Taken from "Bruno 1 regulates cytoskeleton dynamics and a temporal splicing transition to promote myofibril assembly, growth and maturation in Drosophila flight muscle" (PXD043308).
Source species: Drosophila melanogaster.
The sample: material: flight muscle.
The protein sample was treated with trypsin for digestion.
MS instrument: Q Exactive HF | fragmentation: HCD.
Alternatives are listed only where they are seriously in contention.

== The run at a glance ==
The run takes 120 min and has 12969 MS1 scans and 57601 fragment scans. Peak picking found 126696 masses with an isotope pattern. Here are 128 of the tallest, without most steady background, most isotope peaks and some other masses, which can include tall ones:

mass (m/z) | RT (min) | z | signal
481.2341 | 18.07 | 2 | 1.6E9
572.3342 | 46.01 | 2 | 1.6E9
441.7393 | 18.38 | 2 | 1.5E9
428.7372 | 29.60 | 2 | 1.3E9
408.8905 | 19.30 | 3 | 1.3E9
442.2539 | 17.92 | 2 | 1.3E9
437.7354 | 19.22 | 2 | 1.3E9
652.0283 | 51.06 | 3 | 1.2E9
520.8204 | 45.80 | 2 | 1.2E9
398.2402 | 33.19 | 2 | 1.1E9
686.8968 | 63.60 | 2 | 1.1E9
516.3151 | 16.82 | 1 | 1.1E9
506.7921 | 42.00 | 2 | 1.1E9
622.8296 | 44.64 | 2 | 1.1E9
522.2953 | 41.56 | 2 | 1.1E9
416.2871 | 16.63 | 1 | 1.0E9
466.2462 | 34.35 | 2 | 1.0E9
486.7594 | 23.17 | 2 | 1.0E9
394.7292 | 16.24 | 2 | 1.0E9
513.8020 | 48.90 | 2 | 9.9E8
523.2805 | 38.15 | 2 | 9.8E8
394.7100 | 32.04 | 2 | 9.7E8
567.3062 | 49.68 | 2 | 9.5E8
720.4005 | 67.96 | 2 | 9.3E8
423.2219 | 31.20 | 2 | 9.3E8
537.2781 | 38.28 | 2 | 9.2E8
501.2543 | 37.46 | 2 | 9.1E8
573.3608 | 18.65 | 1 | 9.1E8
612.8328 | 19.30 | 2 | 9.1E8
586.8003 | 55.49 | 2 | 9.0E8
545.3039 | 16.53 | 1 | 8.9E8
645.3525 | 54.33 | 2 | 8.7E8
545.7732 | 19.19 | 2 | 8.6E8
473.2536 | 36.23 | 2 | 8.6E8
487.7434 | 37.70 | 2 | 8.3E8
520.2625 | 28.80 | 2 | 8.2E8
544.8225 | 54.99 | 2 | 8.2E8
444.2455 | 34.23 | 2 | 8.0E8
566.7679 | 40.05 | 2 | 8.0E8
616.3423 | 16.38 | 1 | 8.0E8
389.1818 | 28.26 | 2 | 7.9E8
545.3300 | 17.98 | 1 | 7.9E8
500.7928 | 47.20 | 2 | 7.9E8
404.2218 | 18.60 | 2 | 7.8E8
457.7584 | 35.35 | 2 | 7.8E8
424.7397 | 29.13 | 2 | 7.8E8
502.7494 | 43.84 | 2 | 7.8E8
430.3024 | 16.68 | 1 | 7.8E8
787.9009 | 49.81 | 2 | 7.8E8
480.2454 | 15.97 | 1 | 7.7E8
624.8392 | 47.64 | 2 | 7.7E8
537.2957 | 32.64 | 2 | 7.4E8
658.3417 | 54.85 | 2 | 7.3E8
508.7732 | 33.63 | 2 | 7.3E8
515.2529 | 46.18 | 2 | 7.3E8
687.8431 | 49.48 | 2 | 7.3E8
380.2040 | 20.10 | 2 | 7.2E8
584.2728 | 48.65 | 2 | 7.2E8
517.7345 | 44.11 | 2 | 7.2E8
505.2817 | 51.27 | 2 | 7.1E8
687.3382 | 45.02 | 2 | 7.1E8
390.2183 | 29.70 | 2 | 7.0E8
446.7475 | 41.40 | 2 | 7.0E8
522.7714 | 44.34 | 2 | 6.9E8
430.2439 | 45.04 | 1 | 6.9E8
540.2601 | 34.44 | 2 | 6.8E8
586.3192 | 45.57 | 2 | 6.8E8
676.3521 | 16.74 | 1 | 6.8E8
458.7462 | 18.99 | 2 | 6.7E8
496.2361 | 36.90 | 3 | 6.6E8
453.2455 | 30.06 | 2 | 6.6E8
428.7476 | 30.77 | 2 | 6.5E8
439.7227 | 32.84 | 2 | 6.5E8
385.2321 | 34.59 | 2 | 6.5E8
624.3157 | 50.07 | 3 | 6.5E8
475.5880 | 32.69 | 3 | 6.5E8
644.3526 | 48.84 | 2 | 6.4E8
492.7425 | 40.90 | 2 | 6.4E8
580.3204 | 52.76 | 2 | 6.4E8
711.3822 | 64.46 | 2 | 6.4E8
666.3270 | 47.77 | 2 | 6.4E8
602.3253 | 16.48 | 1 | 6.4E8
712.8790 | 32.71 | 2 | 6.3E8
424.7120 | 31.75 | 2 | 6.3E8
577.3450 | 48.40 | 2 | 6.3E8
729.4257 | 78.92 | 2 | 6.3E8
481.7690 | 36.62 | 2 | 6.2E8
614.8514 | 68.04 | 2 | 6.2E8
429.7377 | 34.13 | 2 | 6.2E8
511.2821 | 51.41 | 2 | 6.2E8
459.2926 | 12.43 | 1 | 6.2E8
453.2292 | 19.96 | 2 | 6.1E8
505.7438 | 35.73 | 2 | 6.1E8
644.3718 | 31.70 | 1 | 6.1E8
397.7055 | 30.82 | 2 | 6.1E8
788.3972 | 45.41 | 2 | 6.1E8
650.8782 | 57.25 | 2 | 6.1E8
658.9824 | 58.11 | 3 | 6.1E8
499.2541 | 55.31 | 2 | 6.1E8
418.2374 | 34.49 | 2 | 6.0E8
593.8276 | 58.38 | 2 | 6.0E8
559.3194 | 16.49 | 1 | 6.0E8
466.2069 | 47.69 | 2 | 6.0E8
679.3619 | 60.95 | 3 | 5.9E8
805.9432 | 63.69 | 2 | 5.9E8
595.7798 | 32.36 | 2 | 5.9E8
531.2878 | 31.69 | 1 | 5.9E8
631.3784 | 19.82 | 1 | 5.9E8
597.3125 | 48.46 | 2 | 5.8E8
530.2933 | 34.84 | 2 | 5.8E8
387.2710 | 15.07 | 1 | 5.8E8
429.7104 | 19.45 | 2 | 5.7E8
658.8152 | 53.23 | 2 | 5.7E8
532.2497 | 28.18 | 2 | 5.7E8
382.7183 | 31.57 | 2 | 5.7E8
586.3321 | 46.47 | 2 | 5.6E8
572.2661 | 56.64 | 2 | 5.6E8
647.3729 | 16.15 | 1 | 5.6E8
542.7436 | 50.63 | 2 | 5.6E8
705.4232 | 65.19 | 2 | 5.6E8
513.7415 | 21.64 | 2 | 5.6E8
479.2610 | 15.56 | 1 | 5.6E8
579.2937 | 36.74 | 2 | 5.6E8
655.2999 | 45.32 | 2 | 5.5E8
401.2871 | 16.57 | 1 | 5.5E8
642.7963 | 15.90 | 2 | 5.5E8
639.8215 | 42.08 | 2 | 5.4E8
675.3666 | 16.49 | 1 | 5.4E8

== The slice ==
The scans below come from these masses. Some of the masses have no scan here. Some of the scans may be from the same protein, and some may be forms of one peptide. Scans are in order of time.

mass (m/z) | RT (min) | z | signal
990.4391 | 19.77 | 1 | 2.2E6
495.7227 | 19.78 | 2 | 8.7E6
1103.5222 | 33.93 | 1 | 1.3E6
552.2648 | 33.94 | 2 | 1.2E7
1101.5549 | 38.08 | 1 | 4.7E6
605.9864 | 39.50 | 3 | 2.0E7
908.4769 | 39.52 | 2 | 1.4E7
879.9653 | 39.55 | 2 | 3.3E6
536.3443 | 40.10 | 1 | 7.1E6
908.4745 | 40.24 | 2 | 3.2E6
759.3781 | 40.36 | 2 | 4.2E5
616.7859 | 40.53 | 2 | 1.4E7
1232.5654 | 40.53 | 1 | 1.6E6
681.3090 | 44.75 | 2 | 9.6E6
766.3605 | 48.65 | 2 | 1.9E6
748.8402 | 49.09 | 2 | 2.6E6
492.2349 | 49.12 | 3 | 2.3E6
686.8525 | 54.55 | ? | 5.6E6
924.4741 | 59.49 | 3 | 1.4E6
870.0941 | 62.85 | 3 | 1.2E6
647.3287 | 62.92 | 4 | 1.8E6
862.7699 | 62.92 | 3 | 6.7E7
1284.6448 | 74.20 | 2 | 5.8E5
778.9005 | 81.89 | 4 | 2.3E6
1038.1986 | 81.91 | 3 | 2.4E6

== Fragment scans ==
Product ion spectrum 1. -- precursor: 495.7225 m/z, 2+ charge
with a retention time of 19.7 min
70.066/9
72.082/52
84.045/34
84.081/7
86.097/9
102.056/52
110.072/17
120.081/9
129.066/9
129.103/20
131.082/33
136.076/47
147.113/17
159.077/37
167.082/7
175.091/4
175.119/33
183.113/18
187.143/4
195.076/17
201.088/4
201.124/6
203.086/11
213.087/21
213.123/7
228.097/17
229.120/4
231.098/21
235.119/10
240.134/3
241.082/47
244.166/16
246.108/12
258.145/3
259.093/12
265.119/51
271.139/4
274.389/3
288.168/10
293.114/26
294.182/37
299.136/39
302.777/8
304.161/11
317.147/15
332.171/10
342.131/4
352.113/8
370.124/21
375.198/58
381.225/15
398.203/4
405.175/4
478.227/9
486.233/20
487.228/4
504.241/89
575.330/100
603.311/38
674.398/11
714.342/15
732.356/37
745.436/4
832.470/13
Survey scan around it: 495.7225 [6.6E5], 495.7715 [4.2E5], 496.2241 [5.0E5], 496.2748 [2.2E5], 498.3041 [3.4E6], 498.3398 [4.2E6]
Putative IDs: {"EEEVEAER": 0.99}
Fragment matches: 72.082 is V immonium | 84.045 is E-H2O immonium | 102.056 is a1 | 175.119 is y1 | 231.098 is a2 | 241.082 is b2-H2O | 259.093 is b2 | 304.161 is y2 | 370.124 is b3-H2O | 375.198 is y3 | 486.233 is y4-H2O | 504.241 is y4 | 603.311 is y5 | 714.342 is y6-H2O | 732.356 is y6

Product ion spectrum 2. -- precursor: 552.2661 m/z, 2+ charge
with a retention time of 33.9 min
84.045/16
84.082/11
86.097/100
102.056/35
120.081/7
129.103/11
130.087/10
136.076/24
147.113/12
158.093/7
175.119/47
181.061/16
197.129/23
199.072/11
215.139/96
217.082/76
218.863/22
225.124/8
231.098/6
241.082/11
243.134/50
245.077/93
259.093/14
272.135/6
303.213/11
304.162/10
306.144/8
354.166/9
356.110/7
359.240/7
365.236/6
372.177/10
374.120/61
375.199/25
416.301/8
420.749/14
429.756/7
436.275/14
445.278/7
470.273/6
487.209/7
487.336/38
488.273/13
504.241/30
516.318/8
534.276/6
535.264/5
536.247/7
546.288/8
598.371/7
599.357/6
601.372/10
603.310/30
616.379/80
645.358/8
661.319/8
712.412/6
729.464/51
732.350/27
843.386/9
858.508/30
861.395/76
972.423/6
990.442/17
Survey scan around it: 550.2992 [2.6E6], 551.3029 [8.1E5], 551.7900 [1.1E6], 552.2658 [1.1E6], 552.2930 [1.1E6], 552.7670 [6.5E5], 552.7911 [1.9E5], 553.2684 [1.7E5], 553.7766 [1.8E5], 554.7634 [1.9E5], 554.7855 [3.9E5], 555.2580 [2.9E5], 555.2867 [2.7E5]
Relative to scan 1, the neutral mass is about 113.09 Da heavier. Recurring here: scan 1's y1, y2, y3, y4, y5 and y6. Shifted by that mass: that scan's b2 to 372.177 (b3 here).
Putative IDs: {"LEEEVEAER": 0.99}
Fragment matches: 84.045 is E-H2O immonium | 86.097 is L/I immonium | 102.056 is E immonium | 158.093 is y1-NH3 | 175.119 is y1 | 215.139 is a2 | 225.124 is b2-H2O | 243.134 is b2 | 304.162 is y2 | 354.166 is b3-H2O | 372.177 is b3 | 375.199 is y3 | 504.241 is y4 | 603.310 is y5 | 732.350 is y6 | 843.386 is y7-H2O | 861.395 is y7 | 972.423 is y8-H2O | 990.442 is y8

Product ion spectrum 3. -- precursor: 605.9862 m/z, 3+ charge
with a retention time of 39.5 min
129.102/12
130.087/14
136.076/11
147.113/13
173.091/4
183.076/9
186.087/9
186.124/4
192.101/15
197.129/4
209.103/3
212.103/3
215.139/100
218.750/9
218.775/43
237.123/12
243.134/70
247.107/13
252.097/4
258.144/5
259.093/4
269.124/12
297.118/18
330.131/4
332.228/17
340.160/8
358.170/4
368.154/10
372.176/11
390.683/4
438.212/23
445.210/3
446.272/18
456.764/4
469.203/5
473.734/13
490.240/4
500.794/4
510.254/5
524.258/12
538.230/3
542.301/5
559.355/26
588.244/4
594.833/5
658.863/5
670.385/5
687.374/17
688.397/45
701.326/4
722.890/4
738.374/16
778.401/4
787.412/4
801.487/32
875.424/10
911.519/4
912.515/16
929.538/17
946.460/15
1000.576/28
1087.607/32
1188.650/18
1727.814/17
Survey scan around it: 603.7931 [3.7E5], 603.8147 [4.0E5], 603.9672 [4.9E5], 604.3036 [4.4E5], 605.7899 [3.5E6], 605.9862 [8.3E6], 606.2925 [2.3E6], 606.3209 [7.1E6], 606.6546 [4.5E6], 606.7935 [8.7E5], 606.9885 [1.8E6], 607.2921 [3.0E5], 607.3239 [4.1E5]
Putative IDs: {"LEEAGGATSAQIELNK(+57.02)K": 0.90}
Fragment matches: 129.102 is y1-H2O | 130.087 is y1-NH3 | 147.113 is y1 | 173.091 is internal AT | 186.087 is internal AGG | 215.139 is a2 | 243.134 is b2 | 259.093 is internal EE | 330.131 is internal EEA | 332.228 is y2 | 372.176 is b3 | 446.272 is y3 | 456.764 is y7-NH3 2+ | 500.794 is y8 2+ | 559.355 is y4 | 594.833 is y10 2+ | 658.863 is y12 2+ | 670.385 is y5-H2O | 687.374 is y13 2+ | 688.397 is y5 | 722.890 is y14 2+ | 778.401 is y15-H2O 2+ | 787.412 is y15 2+ | 801.487 is y6 | 912.515 is y7-NH3 | 929.538 is y7 | 1000.576 is y8 | 1087.607 is y9 | 1188.650 is y10

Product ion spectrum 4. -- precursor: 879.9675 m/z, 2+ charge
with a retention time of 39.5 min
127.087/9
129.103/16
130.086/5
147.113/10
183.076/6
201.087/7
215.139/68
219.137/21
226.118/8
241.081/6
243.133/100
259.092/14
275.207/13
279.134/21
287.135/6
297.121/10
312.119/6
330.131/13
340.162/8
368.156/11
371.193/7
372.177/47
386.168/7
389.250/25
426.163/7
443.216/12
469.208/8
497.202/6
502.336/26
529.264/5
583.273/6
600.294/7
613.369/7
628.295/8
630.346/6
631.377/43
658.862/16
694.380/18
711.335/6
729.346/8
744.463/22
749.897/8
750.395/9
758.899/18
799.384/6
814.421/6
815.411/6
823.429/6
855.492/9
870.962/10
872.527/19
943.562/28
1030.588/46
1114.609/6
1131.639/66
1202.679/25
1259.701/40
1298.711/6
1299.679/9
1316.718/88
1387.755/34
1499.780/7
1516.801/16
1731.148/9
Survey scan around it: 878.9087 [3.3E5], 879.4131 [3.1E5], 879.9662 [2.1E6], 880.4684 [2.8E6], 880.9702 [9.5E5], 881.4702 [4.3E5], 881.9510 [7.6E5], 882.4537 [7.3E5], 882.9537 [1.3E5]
Against scan 3, this peptide measures about 57.02 Da lighter. The peaks in common include that scan's b2, b3 and y1. Shifted by that mass: that scan's y2 to 275.207, y3 to 389.250, y4 to 502.336, y5 to 631.377, y6 to 744.463.
Putative IDs: {"LEEAGGATSAQIELNKK": 0.99}
Fragment matches: 129.103 is y1-H2O | 130.086 is y1-NH3 | 147.113 is y1 | 183.076 is internal EA-H2O | 201.087 is internal EA | 215.139 is a2 | 241.081 is internal EE-H2O | 243.133 is b2 | 259.092 is internal EE | 275.207 is y2 | 287.135 is internal SAQ | 312.119 is internal EEA-H2O | 330.131 is internal EEA | 371.193 is internal QIE | 372.177 is b3 | 389.250 is y3 | 443.216 is b4 | 502.336 is y4 | 613.369 is y5-H2O | 628.295 is b7 | 630.346 is y12 2+ | 631.377 is y5 | 658.862 is y13 2+ | 694.380 is y14 2+ | 711.335 is b8-H2O | 729.346 is b8 | 744.463 is y6 | 749.897 is y15-H2O 2+ | 750.395 is y15-NH3 2+ | 758.899 is y15 2+ | 814.421 is y16-H2O 2+ | 823.429 is y16 2+ | 855.492 is y7-NH3 | 870.962 is p-H2O 2+ | 872.527 is y7 | 943.562 is y8 | 1030.588 is y9 | 1114.609 is y10-NH3 | 1131.639 is y10 | 1202.679 is y11 | 1259.701 is y12 | 1298.711 is y13-H2O | 1299.679 is y13-NH3 | 1316.718 is y13 | 1387.755 is y14 | 1499.780 is y15-NH3 | 1516.801 is y15

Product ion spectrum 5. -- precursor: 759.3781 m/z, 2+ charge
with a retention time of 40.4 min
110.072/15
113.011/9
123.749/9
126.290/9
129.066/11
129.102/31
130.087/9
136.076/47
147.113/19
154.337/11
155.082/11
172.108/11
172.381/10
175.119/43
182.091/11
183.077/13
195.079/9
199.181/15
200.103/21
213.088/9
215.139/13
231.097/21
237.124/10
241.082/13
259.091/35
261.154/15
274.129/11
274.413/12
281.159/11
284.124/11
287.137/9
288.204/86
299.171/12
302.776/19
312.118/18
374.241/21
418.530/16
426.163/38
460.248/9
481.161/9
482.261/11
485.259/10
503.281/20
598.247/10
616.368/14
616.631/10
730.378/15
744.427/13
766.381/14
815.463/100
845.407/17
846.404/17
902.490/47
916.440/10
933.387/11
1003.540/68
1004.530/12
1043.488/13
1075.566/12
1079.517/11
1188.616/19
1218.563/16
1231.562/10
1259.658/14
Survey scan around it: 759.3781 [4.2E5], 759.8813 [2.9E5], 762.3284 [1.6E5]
Relative to scan 4, the neutral mass is about 241.18 Da lighter. Recurring here: that scan's y1. Shifted by that mass: scan 4's y4 to 261.154 (y2 here), y6 to 503.281 (y4 here).
Putative IDs: {"EEAGGATSAQIELNK": 0.99}
Fragment matches: 129.066 is internal AG | 129.102 is y1-H2O | 130.087 is y1-NH3 | 147.113 is y1 | 172.108 is internal AQ-CO | 200.103 is internal AQ | 231.097 is a2 | 241.082 is b2-H2O | 259.091 is b2 | 261.154 is y2 | 287.137 is internal SAQ | 312.118 is b3-H2O | 374.241 is y3 | 426.163 is b5-H2O | 503.281 is y4 | 598.247 is b7-H2O | 616.368 is y5 | 744.427 is y6 | 815.463 is y7 | 902.490 is y8 | 1003.540 is y9 | 1188.616 is y12 | 1259.658 is y13

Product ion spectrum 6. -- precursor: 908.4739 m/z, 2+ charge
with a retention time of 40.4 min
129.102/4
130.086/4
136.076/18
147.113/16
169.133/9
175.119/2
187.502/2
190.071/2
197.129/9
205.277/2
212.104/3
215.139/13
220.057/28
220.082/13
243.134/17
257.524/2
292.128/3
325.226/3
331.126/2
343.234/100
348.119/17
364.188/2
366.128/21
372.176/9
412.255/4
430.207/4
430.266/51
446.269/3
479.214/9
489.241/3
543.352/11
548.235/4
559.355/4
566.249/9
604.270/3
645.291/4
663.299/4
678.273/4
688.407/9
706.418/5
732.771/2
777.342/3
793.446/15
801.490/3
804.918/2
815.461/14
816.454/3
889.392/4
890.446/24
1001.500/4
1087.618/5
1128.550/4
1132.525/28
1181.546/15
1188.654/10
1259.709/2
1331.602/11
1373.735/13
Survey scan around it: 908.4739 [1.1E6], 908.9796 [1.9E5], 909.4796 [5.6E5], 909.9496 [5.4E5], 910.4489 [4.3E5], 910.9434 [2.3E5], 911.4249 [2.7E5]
The same neutral mass as scan 3, in a different charge state. Shared peaks include that scan's b3, y1, y3, y4, y5, y6, y9 and y10.
Putative IDs: {"LEEAGGATSAQIELNK(+57.02)K": 0.75, "anything else": 0.25}
Fragment matches: 129.102 is y1-H2O | 130.086 is y1-NH3 | 147.113 is y1 | 215.139 is a2 | 243.134 is b2 | 372.176 is b3 | 446.269 is y3 | 559.355 is y4 | 688.407 is y5 | 801.490 is y6 | 1087.618 is y9 | 1128.550 is b12 | 1188.654 is y10 | 1259.709 is y11 | 1373.735 is y13

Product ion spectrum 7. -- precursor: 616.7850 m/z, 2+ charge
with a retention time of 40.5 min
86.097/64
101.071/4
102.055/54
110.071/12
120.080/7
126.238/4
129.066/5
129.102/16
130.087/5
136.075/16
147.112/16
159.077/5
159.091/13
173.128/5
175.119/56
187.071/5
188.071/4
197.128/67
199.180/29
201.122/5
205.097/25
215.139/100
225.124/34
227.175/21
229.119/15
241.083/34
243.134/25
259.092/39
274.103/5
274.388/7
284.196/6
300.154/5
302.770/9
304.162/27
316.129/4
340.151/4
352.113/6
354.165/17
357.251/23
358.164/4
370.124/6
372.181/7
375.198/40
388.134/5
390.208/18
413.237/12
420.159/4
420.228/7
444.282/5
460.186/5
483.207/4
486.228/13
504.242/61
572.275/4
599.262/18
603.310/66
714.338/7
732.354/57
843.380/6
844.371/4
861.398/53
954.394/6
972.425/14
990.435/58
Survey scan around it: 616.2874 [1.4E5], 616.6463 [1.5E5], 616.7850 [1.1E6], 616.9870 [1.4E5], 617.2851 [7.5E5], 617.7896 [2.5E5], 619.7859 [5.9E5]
Against scan 2, this peptide measures about 129.04 Da heavier. Recurring here: scan 2's y1, y2, y3, y4, y5, y6, y7 and y8. Moved by the same mass: scan 2's b2 to 372.181 (b3 here).
Putative IDs: {"ELEEEVEAER": 0.99}
Fragment matches: 86.097 is L/I immonium | 102.055 is a1 | 175.119 is y1 | 201.122 is internal EV-CO | 215.139 is a2 | 225.124 is b2-H2O | 229.119 is internal EV | 241.083 is internal EE-H2O | 243.134 is b2 | 259.092 is internal EE | 300.154 is internal VEA | 304.162 is y2 | 354.165 is b3-H2O | 358.164 is y6-NH3 2+ | 370.124 is internal EEE-H2O | 372.181 is b3 | 375.198 is y3 | 388.134 is internal EEE | 483.207 is b4-H2O | 486.228 is y4-H2O | 504.242 is y4 | 603.310 is y5 | 714.338 is y6-H2O | 732.354 is y6 | 843.380 is y7-H2O | 844.371 is y7-NH3 | 861.398 is y7 | 972.425 is y8-H2O | 990.435 is y8

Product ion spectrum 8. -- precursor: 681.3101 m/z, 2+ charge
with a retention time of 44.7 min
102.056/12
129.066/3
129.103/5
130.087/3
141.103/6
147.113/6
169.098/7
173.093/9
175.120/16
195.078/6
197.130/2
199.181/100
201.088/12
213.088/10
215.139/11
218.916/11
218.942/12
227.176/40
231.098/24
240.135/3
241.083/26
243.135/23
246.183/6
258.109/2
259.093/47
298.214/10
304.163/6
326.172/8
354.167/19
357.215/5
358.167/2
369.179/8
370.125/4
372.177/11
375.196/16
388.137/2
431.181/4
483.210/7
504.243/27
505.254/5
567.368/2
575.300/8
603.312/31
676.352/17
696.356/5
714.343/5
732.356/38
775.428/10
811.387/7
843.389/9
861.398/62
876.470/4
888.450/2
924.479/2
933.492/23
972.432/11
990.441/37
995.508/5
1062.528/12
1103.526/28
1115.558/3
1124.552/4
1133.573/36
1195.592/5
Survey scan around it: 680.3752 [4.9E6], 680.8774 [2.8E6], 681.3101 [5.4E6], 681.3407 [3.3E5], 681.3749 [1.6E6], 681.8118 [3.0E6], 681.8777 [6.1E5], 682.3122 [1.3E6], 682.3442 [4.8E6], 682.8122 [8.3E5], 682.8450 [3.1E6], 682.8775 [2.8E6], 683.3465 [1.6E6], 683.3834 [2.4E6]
Compared with scan 7, this peptide measures about 129.05 Da heavier. Shared peaks include that scan's y1, y2, y3, y4, y5, y6, y7 and y8. Moved by the same mass: that scan's b2 to 372.177 (b3 here).
Putative IDs: {"EELEEEVEAER": 0.99}
Fragment matches: 102.056 is a1 | 173.093 is internal EA-CO | 175.120 is y1 | 201.088 is internal EA | 215.139 is internal EL-CO | 231.098 is a2 | 241.083 is b2-H2O | 243.135 is internal EL | 259.093 is b2 | 304.163 is y2 | 354.167 is b3-H2O | 370.125 is internal EEE-H2O | 372.177 is b3 | 375.196 is y3 | 388.137 is internal EEE | 483.210 is b4-H2O | 504.243 is y4 | 603.312 is y5 | 714.343 is y6-H2O | 732.356 is y6 | 843.389 is y7-H2O | 861.398 is y7 | 972.432 is y8-H2O | 990.441 is y8 | 1103.526 is y9

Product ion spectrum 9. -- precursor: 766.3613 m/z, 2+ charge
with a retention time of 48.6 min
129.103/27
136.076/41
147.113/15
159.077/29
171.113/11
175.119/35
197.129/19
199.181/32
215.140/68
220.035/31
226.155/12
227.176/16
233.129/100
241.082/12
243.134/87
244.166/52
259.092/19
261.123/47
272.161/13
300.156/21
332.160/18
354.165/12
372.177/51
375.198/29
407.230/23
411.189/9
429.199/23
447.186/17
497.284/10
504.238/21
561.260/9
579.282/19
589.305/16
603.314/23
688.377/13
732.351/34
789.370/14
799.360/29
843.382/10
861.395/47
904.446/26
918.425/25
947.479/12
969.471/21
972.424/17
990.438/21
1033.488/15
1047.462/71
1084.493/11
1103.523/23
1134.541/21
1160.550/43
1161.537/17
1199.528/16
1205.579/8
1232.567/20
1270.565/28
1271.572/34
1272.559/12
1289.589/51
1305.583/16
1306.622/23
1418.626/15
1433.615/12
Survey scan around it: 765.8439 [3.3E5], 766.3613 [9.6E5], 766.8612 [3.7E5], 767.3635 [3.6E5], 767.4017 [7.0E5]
Putative IDs: {"IEE(+57.02)LEEEVEAER": 0.40, "IEELE(+57.02)EEVEAER": 0.30, "anything else": 0.30}
Positional isomers that this scan does not fully resolve.
Fragment matches (best match): 175.119 is y1 | 215.140 is a2 | 243.134 is b2 | 300.156 is internal VEA | 354.165 is internal LEE-H2O | 372.177 is internal LEE | 375.198 is y3 | 411.189 is b3-H2O | 429.199 is b3 | 504.238 is y4 | 603.314 is y5 | 732.351 is y6 | 843.382 is y7-H2O | 861.395 is y7 | 972.424 is y8-H2O | 990.438 is y8 | 1103.523 is y9 | 1271.572 is y10-H2O | 1272.559 is y10-NH3 | 1289.589 is y10 | 1418.626 is y11

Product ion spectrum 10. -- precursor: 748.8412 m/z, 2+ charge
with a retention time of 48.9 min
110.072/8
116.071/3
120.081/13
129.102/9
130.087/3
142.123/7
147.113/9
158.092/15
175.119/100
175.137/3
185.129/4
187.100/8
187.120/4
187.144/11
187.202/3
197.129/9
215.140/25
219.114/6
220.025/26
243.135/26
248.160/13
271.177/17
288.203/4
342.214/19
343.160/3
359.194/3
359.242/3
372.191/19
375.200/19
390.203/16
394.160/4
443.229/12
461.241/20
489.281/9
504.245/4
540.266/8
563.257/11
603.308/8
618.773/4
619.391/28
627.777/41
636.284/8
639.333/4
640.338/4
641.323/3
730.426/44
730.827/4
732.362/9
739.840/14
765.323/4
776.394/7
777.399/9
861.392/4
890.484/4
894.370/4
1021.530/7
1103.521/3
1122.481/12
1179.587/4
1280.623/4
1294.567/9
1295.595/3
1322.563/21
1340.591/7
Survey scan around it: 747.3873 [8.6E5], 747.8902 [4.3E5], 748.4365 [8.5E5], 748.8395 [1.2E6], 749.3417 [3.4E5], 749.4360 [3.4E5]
Relative to scan 8, this peptide measures about 135.06 Da heavier. Recurring here: scan 8's y1, y3, y4, y5, y6, y7 and y9. Shifted by that mass: that scan's b2 to 394.160 (b3 here).
Putative IDs: {"IEELEEEVEAER and a sodium ion in place of a proton (+21.982 Da), position not fixed by the fragments": 0.90}
Fragment matches: 158.092 is y1-NH3 | 175.119 is y1 | 215.140 is a2 | 243.135 is b2 | 375.200 is y3 | 394.160 is b3 | 504.245 is y4 | 603.308 is y5 | 618.773 is y10-H2O 2+ | 627.777 is y10 2+ | 636.284 is b5 | 732.362 is y6 | 739.840 is p-H2O 2+ | 765.323 is b6 | 861.392 is y7 | 894.370 is b7 | 1103.521 is y9 | 1122.481 is b9 | 1294.567 is a11 | 1322.563 is b11

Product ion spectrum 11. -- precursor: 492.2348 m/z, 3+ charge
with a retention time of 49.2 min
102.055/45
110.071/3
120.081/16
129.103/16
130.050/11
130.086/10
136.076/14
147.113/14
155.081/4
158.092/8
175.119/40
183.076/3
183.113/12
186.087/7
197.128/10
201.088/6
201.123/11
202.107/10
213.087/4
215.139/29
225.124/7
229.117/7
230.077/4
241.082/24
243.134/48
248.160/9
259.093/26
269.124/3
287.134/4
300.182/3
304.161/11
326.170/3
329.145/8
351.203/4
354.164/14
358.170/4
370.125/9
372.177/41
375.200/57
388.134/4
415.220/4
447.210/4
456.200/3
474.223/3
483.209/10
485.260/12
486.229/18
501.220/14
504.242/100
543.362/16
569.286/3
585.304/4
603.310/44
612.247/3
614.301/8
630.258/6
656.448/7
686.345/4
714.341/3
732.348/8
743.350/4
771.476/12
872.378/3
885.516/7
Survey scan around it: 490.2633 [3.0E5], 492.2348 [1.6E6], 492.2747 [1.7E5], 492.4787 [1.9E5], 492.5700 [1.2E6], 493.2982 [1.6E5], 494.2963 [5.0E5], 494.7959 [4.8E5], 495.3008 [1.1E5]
Relative to scan 10, the neutral mass is about 21.99 Da lighter. Shared peaks include scan 10's b2, y1, y3, y4, y5 and y6. Moved by the same mass: scan 10's b3 to 372.177, b5 to 614.301, b6 to 743.350, b7 to 872.378.
Putative IDs: {"IEELEEEVEAER": 0.99}
Fragment matches: 102.055 is E immonium | 158.092 is y1-NH3 | 175.119 is y1 | 183.076 is internal EA-H2O | 201.088 is internal EA | 201.123 is internal EV-CO | 215.139 is a2 | 225.124 is b2-H2O | 229.117 is internal EV | 241.082 is internal EE-H2O | 243.134 is b2 | 259.093 is internal EE | 287.134 is y2-NH3 | 304.161 is y2 | 354.164 is b3-H2O | 358.170 is y3-NH3 | 370.125 is internal EEE-H2O | 372.177 is b3 | 375.200 is y3 | 388.134 is internal EEE | 485.260 is b4 | 486.229 is p-H2O 3+ | 501.220 is internal EELE | 504.242 is y4 | 585.304 is y5-H2O | 603.310 is y5 | 614.301 is b5 | 714.341 is y6-H2O | 732.348 is y6 | 743.350 is b6 | 872.378 is b7

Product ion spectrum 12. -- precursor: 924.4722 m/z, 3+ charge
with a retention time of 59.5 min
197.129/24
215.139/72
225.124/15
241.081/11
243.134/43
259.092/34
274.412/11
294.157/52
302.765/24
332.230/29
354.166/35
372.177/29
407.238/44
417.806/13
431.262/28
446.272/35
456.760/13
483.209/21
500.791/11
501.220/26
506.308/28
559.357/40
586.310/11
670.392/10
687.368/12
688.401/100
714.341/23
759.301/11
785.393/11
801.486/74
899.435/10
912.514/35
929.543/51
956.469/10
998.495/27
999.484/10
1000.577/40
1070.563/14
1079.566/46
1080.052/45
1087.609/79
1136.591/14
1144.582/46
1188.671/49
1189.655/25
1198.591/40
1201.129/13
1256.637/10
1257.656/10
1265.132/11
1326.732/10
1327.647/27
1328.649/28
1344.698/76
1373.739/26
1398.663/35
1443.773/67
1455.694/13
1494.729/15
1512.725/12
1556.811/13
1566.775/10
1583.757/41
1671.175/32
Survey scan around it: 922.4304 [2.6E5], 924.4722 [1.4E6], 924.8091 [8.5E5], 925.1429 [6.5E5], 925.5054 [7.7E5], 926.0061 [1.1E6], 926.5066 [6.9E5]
Relative to scan 3, the neutral mass is about 955.46 Da heavier. Recurring here: scan 3's y5, y6, y7, y8, y8 2+, y9, y10 and y13 2+. Shifted by that mass, divided by the ion's charge: scan 3's b2 to 1198.591 (b10 here), b3 to 1327.647 (b11 here), y15 2+ to 1265.132 (y23 2+ here).
Putative IDs: {"ELEELGERLEEAGGATSAQIELNK(+57.02)K": 0.65, "ELEELGERLEEAGGATSAQIELNKK(+57.02)": 0.05, "anything else": 0.30}
Positional isomers that this scan does not fully resolve.
Fragment matches (best match): 215.139 is a2 | 225.124 is b2-H2O | 241.081 is internal EE-H2O | 243.134 is b2 | 259.092 is internal EE | 332.230 is y2 | 354.166 is b3-H2O | 372.177 is b3 | 446.272 is y3 | 456.760 is y7-NH3 2+ | 483.209 is b4-H2O | 500.791 is y8 2+ | 501.220 is b4 | 559.357 is y4 | 586.310 is y10-NH3 2+ | 670.392 is y5-H2O | 687.368 is y13 2+ | 688.401 is y5 | 801.486 is y6 | 912.514 is y7-NH3 | 929.543 is y7 | 956.469 is b8 | 1000.577 is y8 | 1079.566 is y20 2+ | 1087.609 is y9 | 1188.671 is y10 | 1198.591 is b10 | 1256.637 is y23-NH3 2+ | 1265.132 is y23 2+ | 1327.647 is b11 | 1328.649 is b11 13C | 1373.739 is y13 | 1398.663 is b12 | 1455.694 is b13 | 1494.729 is b14-H2O | 1512.725 is b14 | 1556.811 is y15-NH3 | 1583.757 is b15

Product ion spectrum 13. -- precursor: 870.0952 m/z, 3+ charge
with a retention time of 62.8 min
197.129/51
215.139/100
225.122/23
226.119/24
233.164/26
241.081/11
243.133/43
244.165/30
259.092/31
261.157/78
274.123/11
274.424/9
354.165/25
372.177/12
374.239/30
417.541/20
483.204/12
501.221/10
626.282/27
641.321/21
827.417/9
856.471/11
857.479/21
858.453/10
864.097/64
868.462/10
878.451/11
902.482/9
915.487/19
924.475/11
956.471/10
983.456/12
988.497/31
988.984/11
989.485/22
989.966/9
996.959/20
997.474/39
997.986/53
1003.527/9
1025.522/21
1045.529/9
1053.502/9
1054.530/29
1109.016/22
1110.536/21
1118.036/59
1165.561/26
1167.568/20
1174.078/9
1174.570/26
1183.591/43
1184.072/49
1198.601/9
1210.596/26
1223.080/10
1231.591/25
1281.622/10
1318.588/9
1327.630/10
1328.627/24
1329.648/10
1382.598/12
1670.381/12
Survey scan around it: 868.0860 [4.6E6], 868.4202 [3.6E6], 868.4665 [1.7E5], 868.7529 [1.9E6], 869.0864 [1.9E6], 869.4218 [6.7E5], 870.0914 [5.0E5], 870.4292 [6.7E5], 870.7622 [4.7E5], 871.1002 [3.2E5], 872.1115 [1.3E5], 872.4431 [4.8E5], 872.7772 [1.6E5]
Putative IDs: no confident match

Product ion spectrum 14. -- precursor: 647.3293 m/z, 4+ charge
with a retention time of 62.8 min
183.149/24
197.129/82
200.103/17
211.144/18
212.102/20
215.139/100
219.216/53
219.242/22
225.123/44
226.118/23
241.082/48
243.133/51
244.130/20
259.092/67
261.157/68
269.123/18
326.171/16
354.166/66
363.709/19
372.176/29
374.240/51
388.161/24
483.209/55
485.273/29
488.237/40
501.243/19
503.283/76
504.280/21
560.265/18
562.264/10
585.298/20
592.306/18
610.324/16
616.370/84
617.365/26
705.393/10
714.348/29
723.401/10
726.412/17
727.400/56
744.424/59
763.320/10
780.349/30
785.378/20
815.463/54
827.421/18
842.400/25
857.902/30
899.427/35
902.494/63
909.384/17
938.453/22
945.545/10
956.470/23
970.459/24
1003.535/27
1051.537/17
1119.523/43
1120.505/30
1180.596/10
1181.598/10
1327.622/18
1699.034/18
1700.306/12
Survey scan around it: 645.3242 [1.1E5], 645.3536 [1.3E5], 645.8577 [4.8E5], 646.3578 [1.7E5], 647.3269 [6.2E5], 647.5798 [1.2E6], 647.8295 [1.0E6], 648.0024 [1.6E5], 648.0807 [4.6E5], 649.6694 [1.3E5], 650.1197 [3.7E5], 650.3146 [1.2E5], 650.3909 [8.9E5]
Compared with scan 5, this peptide measures about 1068.55 Da heavier. Recurring here: scan 5's y2, y3, y4, y5, y6, y7, y8 and y9.
Putative IDs: {"ELEELGERLEEAGGATSAQIELNK": 0.99}
Fragment matches: 200.103 is internal AQ | 215.139 is a2 | 225.123 is b2-H2O | 241.082 is internal EE-H2O | 243.133 is b2 | 244.130 is y2-NH3 | 259.092 is internal EE | 261.157 is y2 | 354.166 is b3-H2O | 363.709 is y6-H2O 2+ | 372.176 is b3 | 374.240 is y3 | 483.209 is b4-H2O | 485.273 is y4-H2O | 503.283 is y4 | 616.370 is y5 | 726.412 is y6-H2O | 727.400 is y6-NH3 | 744.424 is y6 | 815.463 is y7 | 902.494 is y8 | 938.453 is b8-H2O | 956.470 is b8 | 1003.535 is y9 | 1051.537 is b9-H2O | 1180.596 is b10-H2O | 1181.598 is b10-H2O 13C

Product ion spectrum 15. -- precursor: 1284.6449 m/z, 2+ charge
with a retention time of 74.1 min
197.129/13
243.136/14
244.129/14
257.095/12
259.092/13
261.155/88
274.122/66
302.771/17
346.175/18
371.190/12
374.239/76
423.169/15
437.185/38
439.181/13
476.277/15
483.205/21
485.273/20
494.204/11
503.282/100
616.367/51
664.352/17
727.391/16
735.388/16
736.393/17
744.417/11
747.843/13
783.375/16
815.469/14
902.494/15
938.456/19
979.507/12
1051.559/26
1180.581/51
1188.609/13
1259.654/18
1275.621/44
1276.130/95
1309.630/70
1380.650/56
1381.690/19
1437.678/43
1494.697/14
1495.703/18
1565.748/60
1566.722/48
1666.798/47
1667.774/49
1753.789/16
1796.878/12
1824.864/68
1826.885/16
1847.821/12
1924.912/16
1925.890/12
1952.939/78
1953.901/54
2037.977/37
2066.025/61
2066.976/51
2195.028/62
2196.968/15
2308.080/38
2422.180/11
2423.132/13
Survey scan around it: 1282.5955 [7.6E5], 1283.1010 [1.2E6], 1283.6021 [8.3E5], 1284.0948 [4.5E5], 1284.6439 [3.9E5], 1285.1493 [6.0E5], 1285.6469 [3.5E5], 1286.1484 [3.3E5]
Putative IDs: {"ELEELGE(-18.01)RLEEAGGATSAQIELNK": 0.25, "ELE(-18.01)ELGERLEEAGGATSAQIELNK": 0.20, "ELEE(-18.01)LGERLEEAGGATSAQIELNK": 0.20, "ELEELGERLE(-18.01)EAGGATSAQIELNK": 0.15, "anything else": 0.20}
Positional isomers that this scan does not fully resolve.
Fragment matches (best match): 243.136 is b2 | 244.129 is y2-NH3 | 259.092 is internal EE | 261.155 is y2 | 371.190 is internal QIE | 374.239 is y3 | 483.205 is b4-H2O | 485.273 is y4-H2O | 503.282 is y4 | 616.367 is y5 | 727.391 is y6-NH3 | 744.417 is y6 | 747.843 is b14 2+ | 783.375 is b15 2+ | 815.469 is y7 | 902.494 is y8 | 938.456 is b8 | 1051.559 is b9 | 1180.581 is b10 | 1188.609 is y12 | 1259.654 is y13 | 1275.621 is p-H2O 2+ | 1276.130 is p-NH3 2+ | 1309.630 is b11 | 1380.650 is b12 | 1437.678 is b13 | 1494.697 is b14 | 1495.703 is b14 13C | 1565.748 is b15 | 1666.798 is b16 | 1753.789 is b17 | 1824.864 is b18 | 1924.912 is a19 | 1952.939 is b19 | 2066.025 is b20 | 2195.028 is b21 | 2422.180 is b23

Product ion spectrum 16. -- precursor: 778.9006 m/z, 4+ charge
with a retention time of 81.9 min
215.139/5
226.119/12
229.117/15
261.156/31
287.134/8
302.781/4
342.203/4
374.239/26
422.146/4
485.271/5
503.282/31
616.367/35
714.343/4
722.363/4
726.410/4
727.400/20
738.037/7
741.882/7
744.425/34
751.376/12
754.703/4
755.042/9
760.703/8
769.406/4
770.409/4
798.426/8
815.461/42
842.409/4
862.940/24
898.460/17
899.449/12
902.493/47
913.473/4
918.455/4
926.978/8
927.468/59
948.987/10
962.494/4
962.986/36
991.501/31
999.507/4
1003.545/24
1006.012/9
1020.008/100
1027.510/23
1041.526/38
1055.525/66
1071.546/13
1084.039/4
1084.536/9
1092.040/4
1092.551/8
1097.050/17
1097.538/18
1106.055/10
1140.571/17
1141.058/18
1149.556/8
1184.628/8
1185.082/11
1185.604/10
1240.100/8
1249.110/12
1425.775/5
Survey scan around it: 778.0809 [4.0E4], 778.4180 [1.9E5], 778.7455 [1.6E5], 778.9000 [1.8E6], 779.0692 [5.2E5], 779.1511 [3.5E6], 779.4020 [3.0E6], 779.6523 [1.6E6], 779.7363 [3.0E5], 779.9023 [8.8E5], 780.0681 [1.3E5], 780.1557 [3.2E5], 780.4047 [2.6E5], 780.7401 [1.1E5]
Against scan 14, the neutral mass is about 526.29 Da heavier. Recurring here: scan 14's y2, y3, y4, y5, y6, y7, y8 and y9. Shifted by that mass: scan 14's b3 to 898.460 (b8 here).
Putative IDs: {"ADLARELEELGERLEEAGGATSAQIELNK": 0.99}
Fragment matches: 229.117 is internal DL | 261.156 is y2 | 287.134 is internal SAQ | 374.239 is y3 | 485.271 is y4-H2O | 503.282 is y4 | 616.367 is y5 | 726.410 is y6-H2O | 727.400 is y6-NH3 | 741.882 is b13 2+ | 744.425 is y6 | 798.426 is b14 2+ | 815.461 is y7 | 862.940 is b15 2+ | 898.460 is b8 | 902.493 is y8 | 918.455 is b16-H2O 2+ | 927.468 is b16 2+ | 962.986 is b17 2+ | 991.501 is b18 2+ | 999.507 is a9 | 1003.545 is y9 | 1020.008 is b19 2+ | 1027.510 is b9 | 1055.525 is b20 2+ | 1097.050 is b21-H2O 2+ | 1097.538 is b21-NH3 2+ | 1106.055 is b21 2+ | 1141.058 is b22-NH3 2+ | 1149.556 is b22 2+ | 1185.082 is b23 2+ | 1240.100 is b24-H2O 2+ | 1249.110 is b24 2+

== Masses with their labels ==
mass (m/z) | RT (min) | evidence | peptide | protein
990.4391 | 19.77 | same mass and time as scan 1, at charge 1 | EEEVEAER | Mhc
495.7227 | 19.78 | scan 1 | EEEVEAER | Mhc
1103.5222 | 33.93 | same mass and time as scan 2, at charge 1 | LEEEVEAER | Mhc
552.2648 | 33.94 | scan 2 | LEEEVEAER | Mhc
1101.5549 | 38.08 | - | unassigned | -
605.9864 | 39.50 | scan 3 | LEEAGGATSAQIELNK(+57.02)K | Mhc
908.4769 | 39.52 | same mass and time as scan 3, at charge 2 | LEEAGGATSAQIELNK(+57.02)K | Mhc
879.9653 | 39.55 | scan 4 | LEEAGGATSAQIELNKK | Mhc
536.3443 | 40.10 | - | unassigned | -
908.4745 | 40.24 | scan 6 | LEEAGGATSAQIELNK(+57.02)K (uncertain) | Mhc, if the peptide is right
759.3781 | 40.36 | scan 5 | EEAGGATSAQIELNK | Mhc
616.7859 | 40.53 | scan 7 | ELEEEVEAER | Mhc
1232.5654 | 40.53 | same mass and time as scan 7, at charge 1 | ELEEEVEAER | Mhc
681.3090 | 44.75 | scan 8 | EELEEEVEAER | Mhc
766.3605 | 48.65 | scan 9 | IEE(+57.02)LEEEVEAER (only a guess) | Mhc, if the peptide is right
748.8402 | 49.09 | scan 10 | IEELEEEVEAER with a sodium ion in place of a proton (+21.982 Da) (unlocalised) | Mhc
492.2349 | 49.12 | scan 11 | IEELEEEVEAER | Mhc
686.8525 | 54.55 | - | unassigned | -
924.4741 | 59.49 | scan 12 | ELEELGERLEEAGGATSAQIELNK(+57.02)K (uncertain) | Mhc, if the peptide is right
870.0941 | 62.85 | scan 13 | unassigned | -
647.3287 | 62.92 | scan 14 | ELEELGERLEEAGGATSAQIELNK | Mhc
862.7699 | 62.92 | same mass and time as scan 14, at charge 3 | ELEELGERLEEAGGATSAQIELNK | Mhc
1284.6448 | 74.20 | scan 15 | ELEELGE(-18.01)RLEEAGGATSAQIELNK (only a guess) | Mhc, if the peptide is right
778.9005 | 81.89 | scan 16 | ADLARELEELGERLEEAGGATSAQIELNK | Mhc
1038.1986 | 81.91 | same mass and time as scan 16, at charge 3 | ADLARELEELGERLEEAGGATSAQIELNK | Mhc

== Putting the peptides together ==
- Scans 1, 2, 3, 4, 5, 7, 8, 10, 11, 14 and 16: 9 peptides of Myosin heavy chain, muscle (Mhc, P05661). These scans cover residues 1114-1125 and 1136-1165 of its 1962 residues. Scans 6, 9, 12 and 15 may belong here too.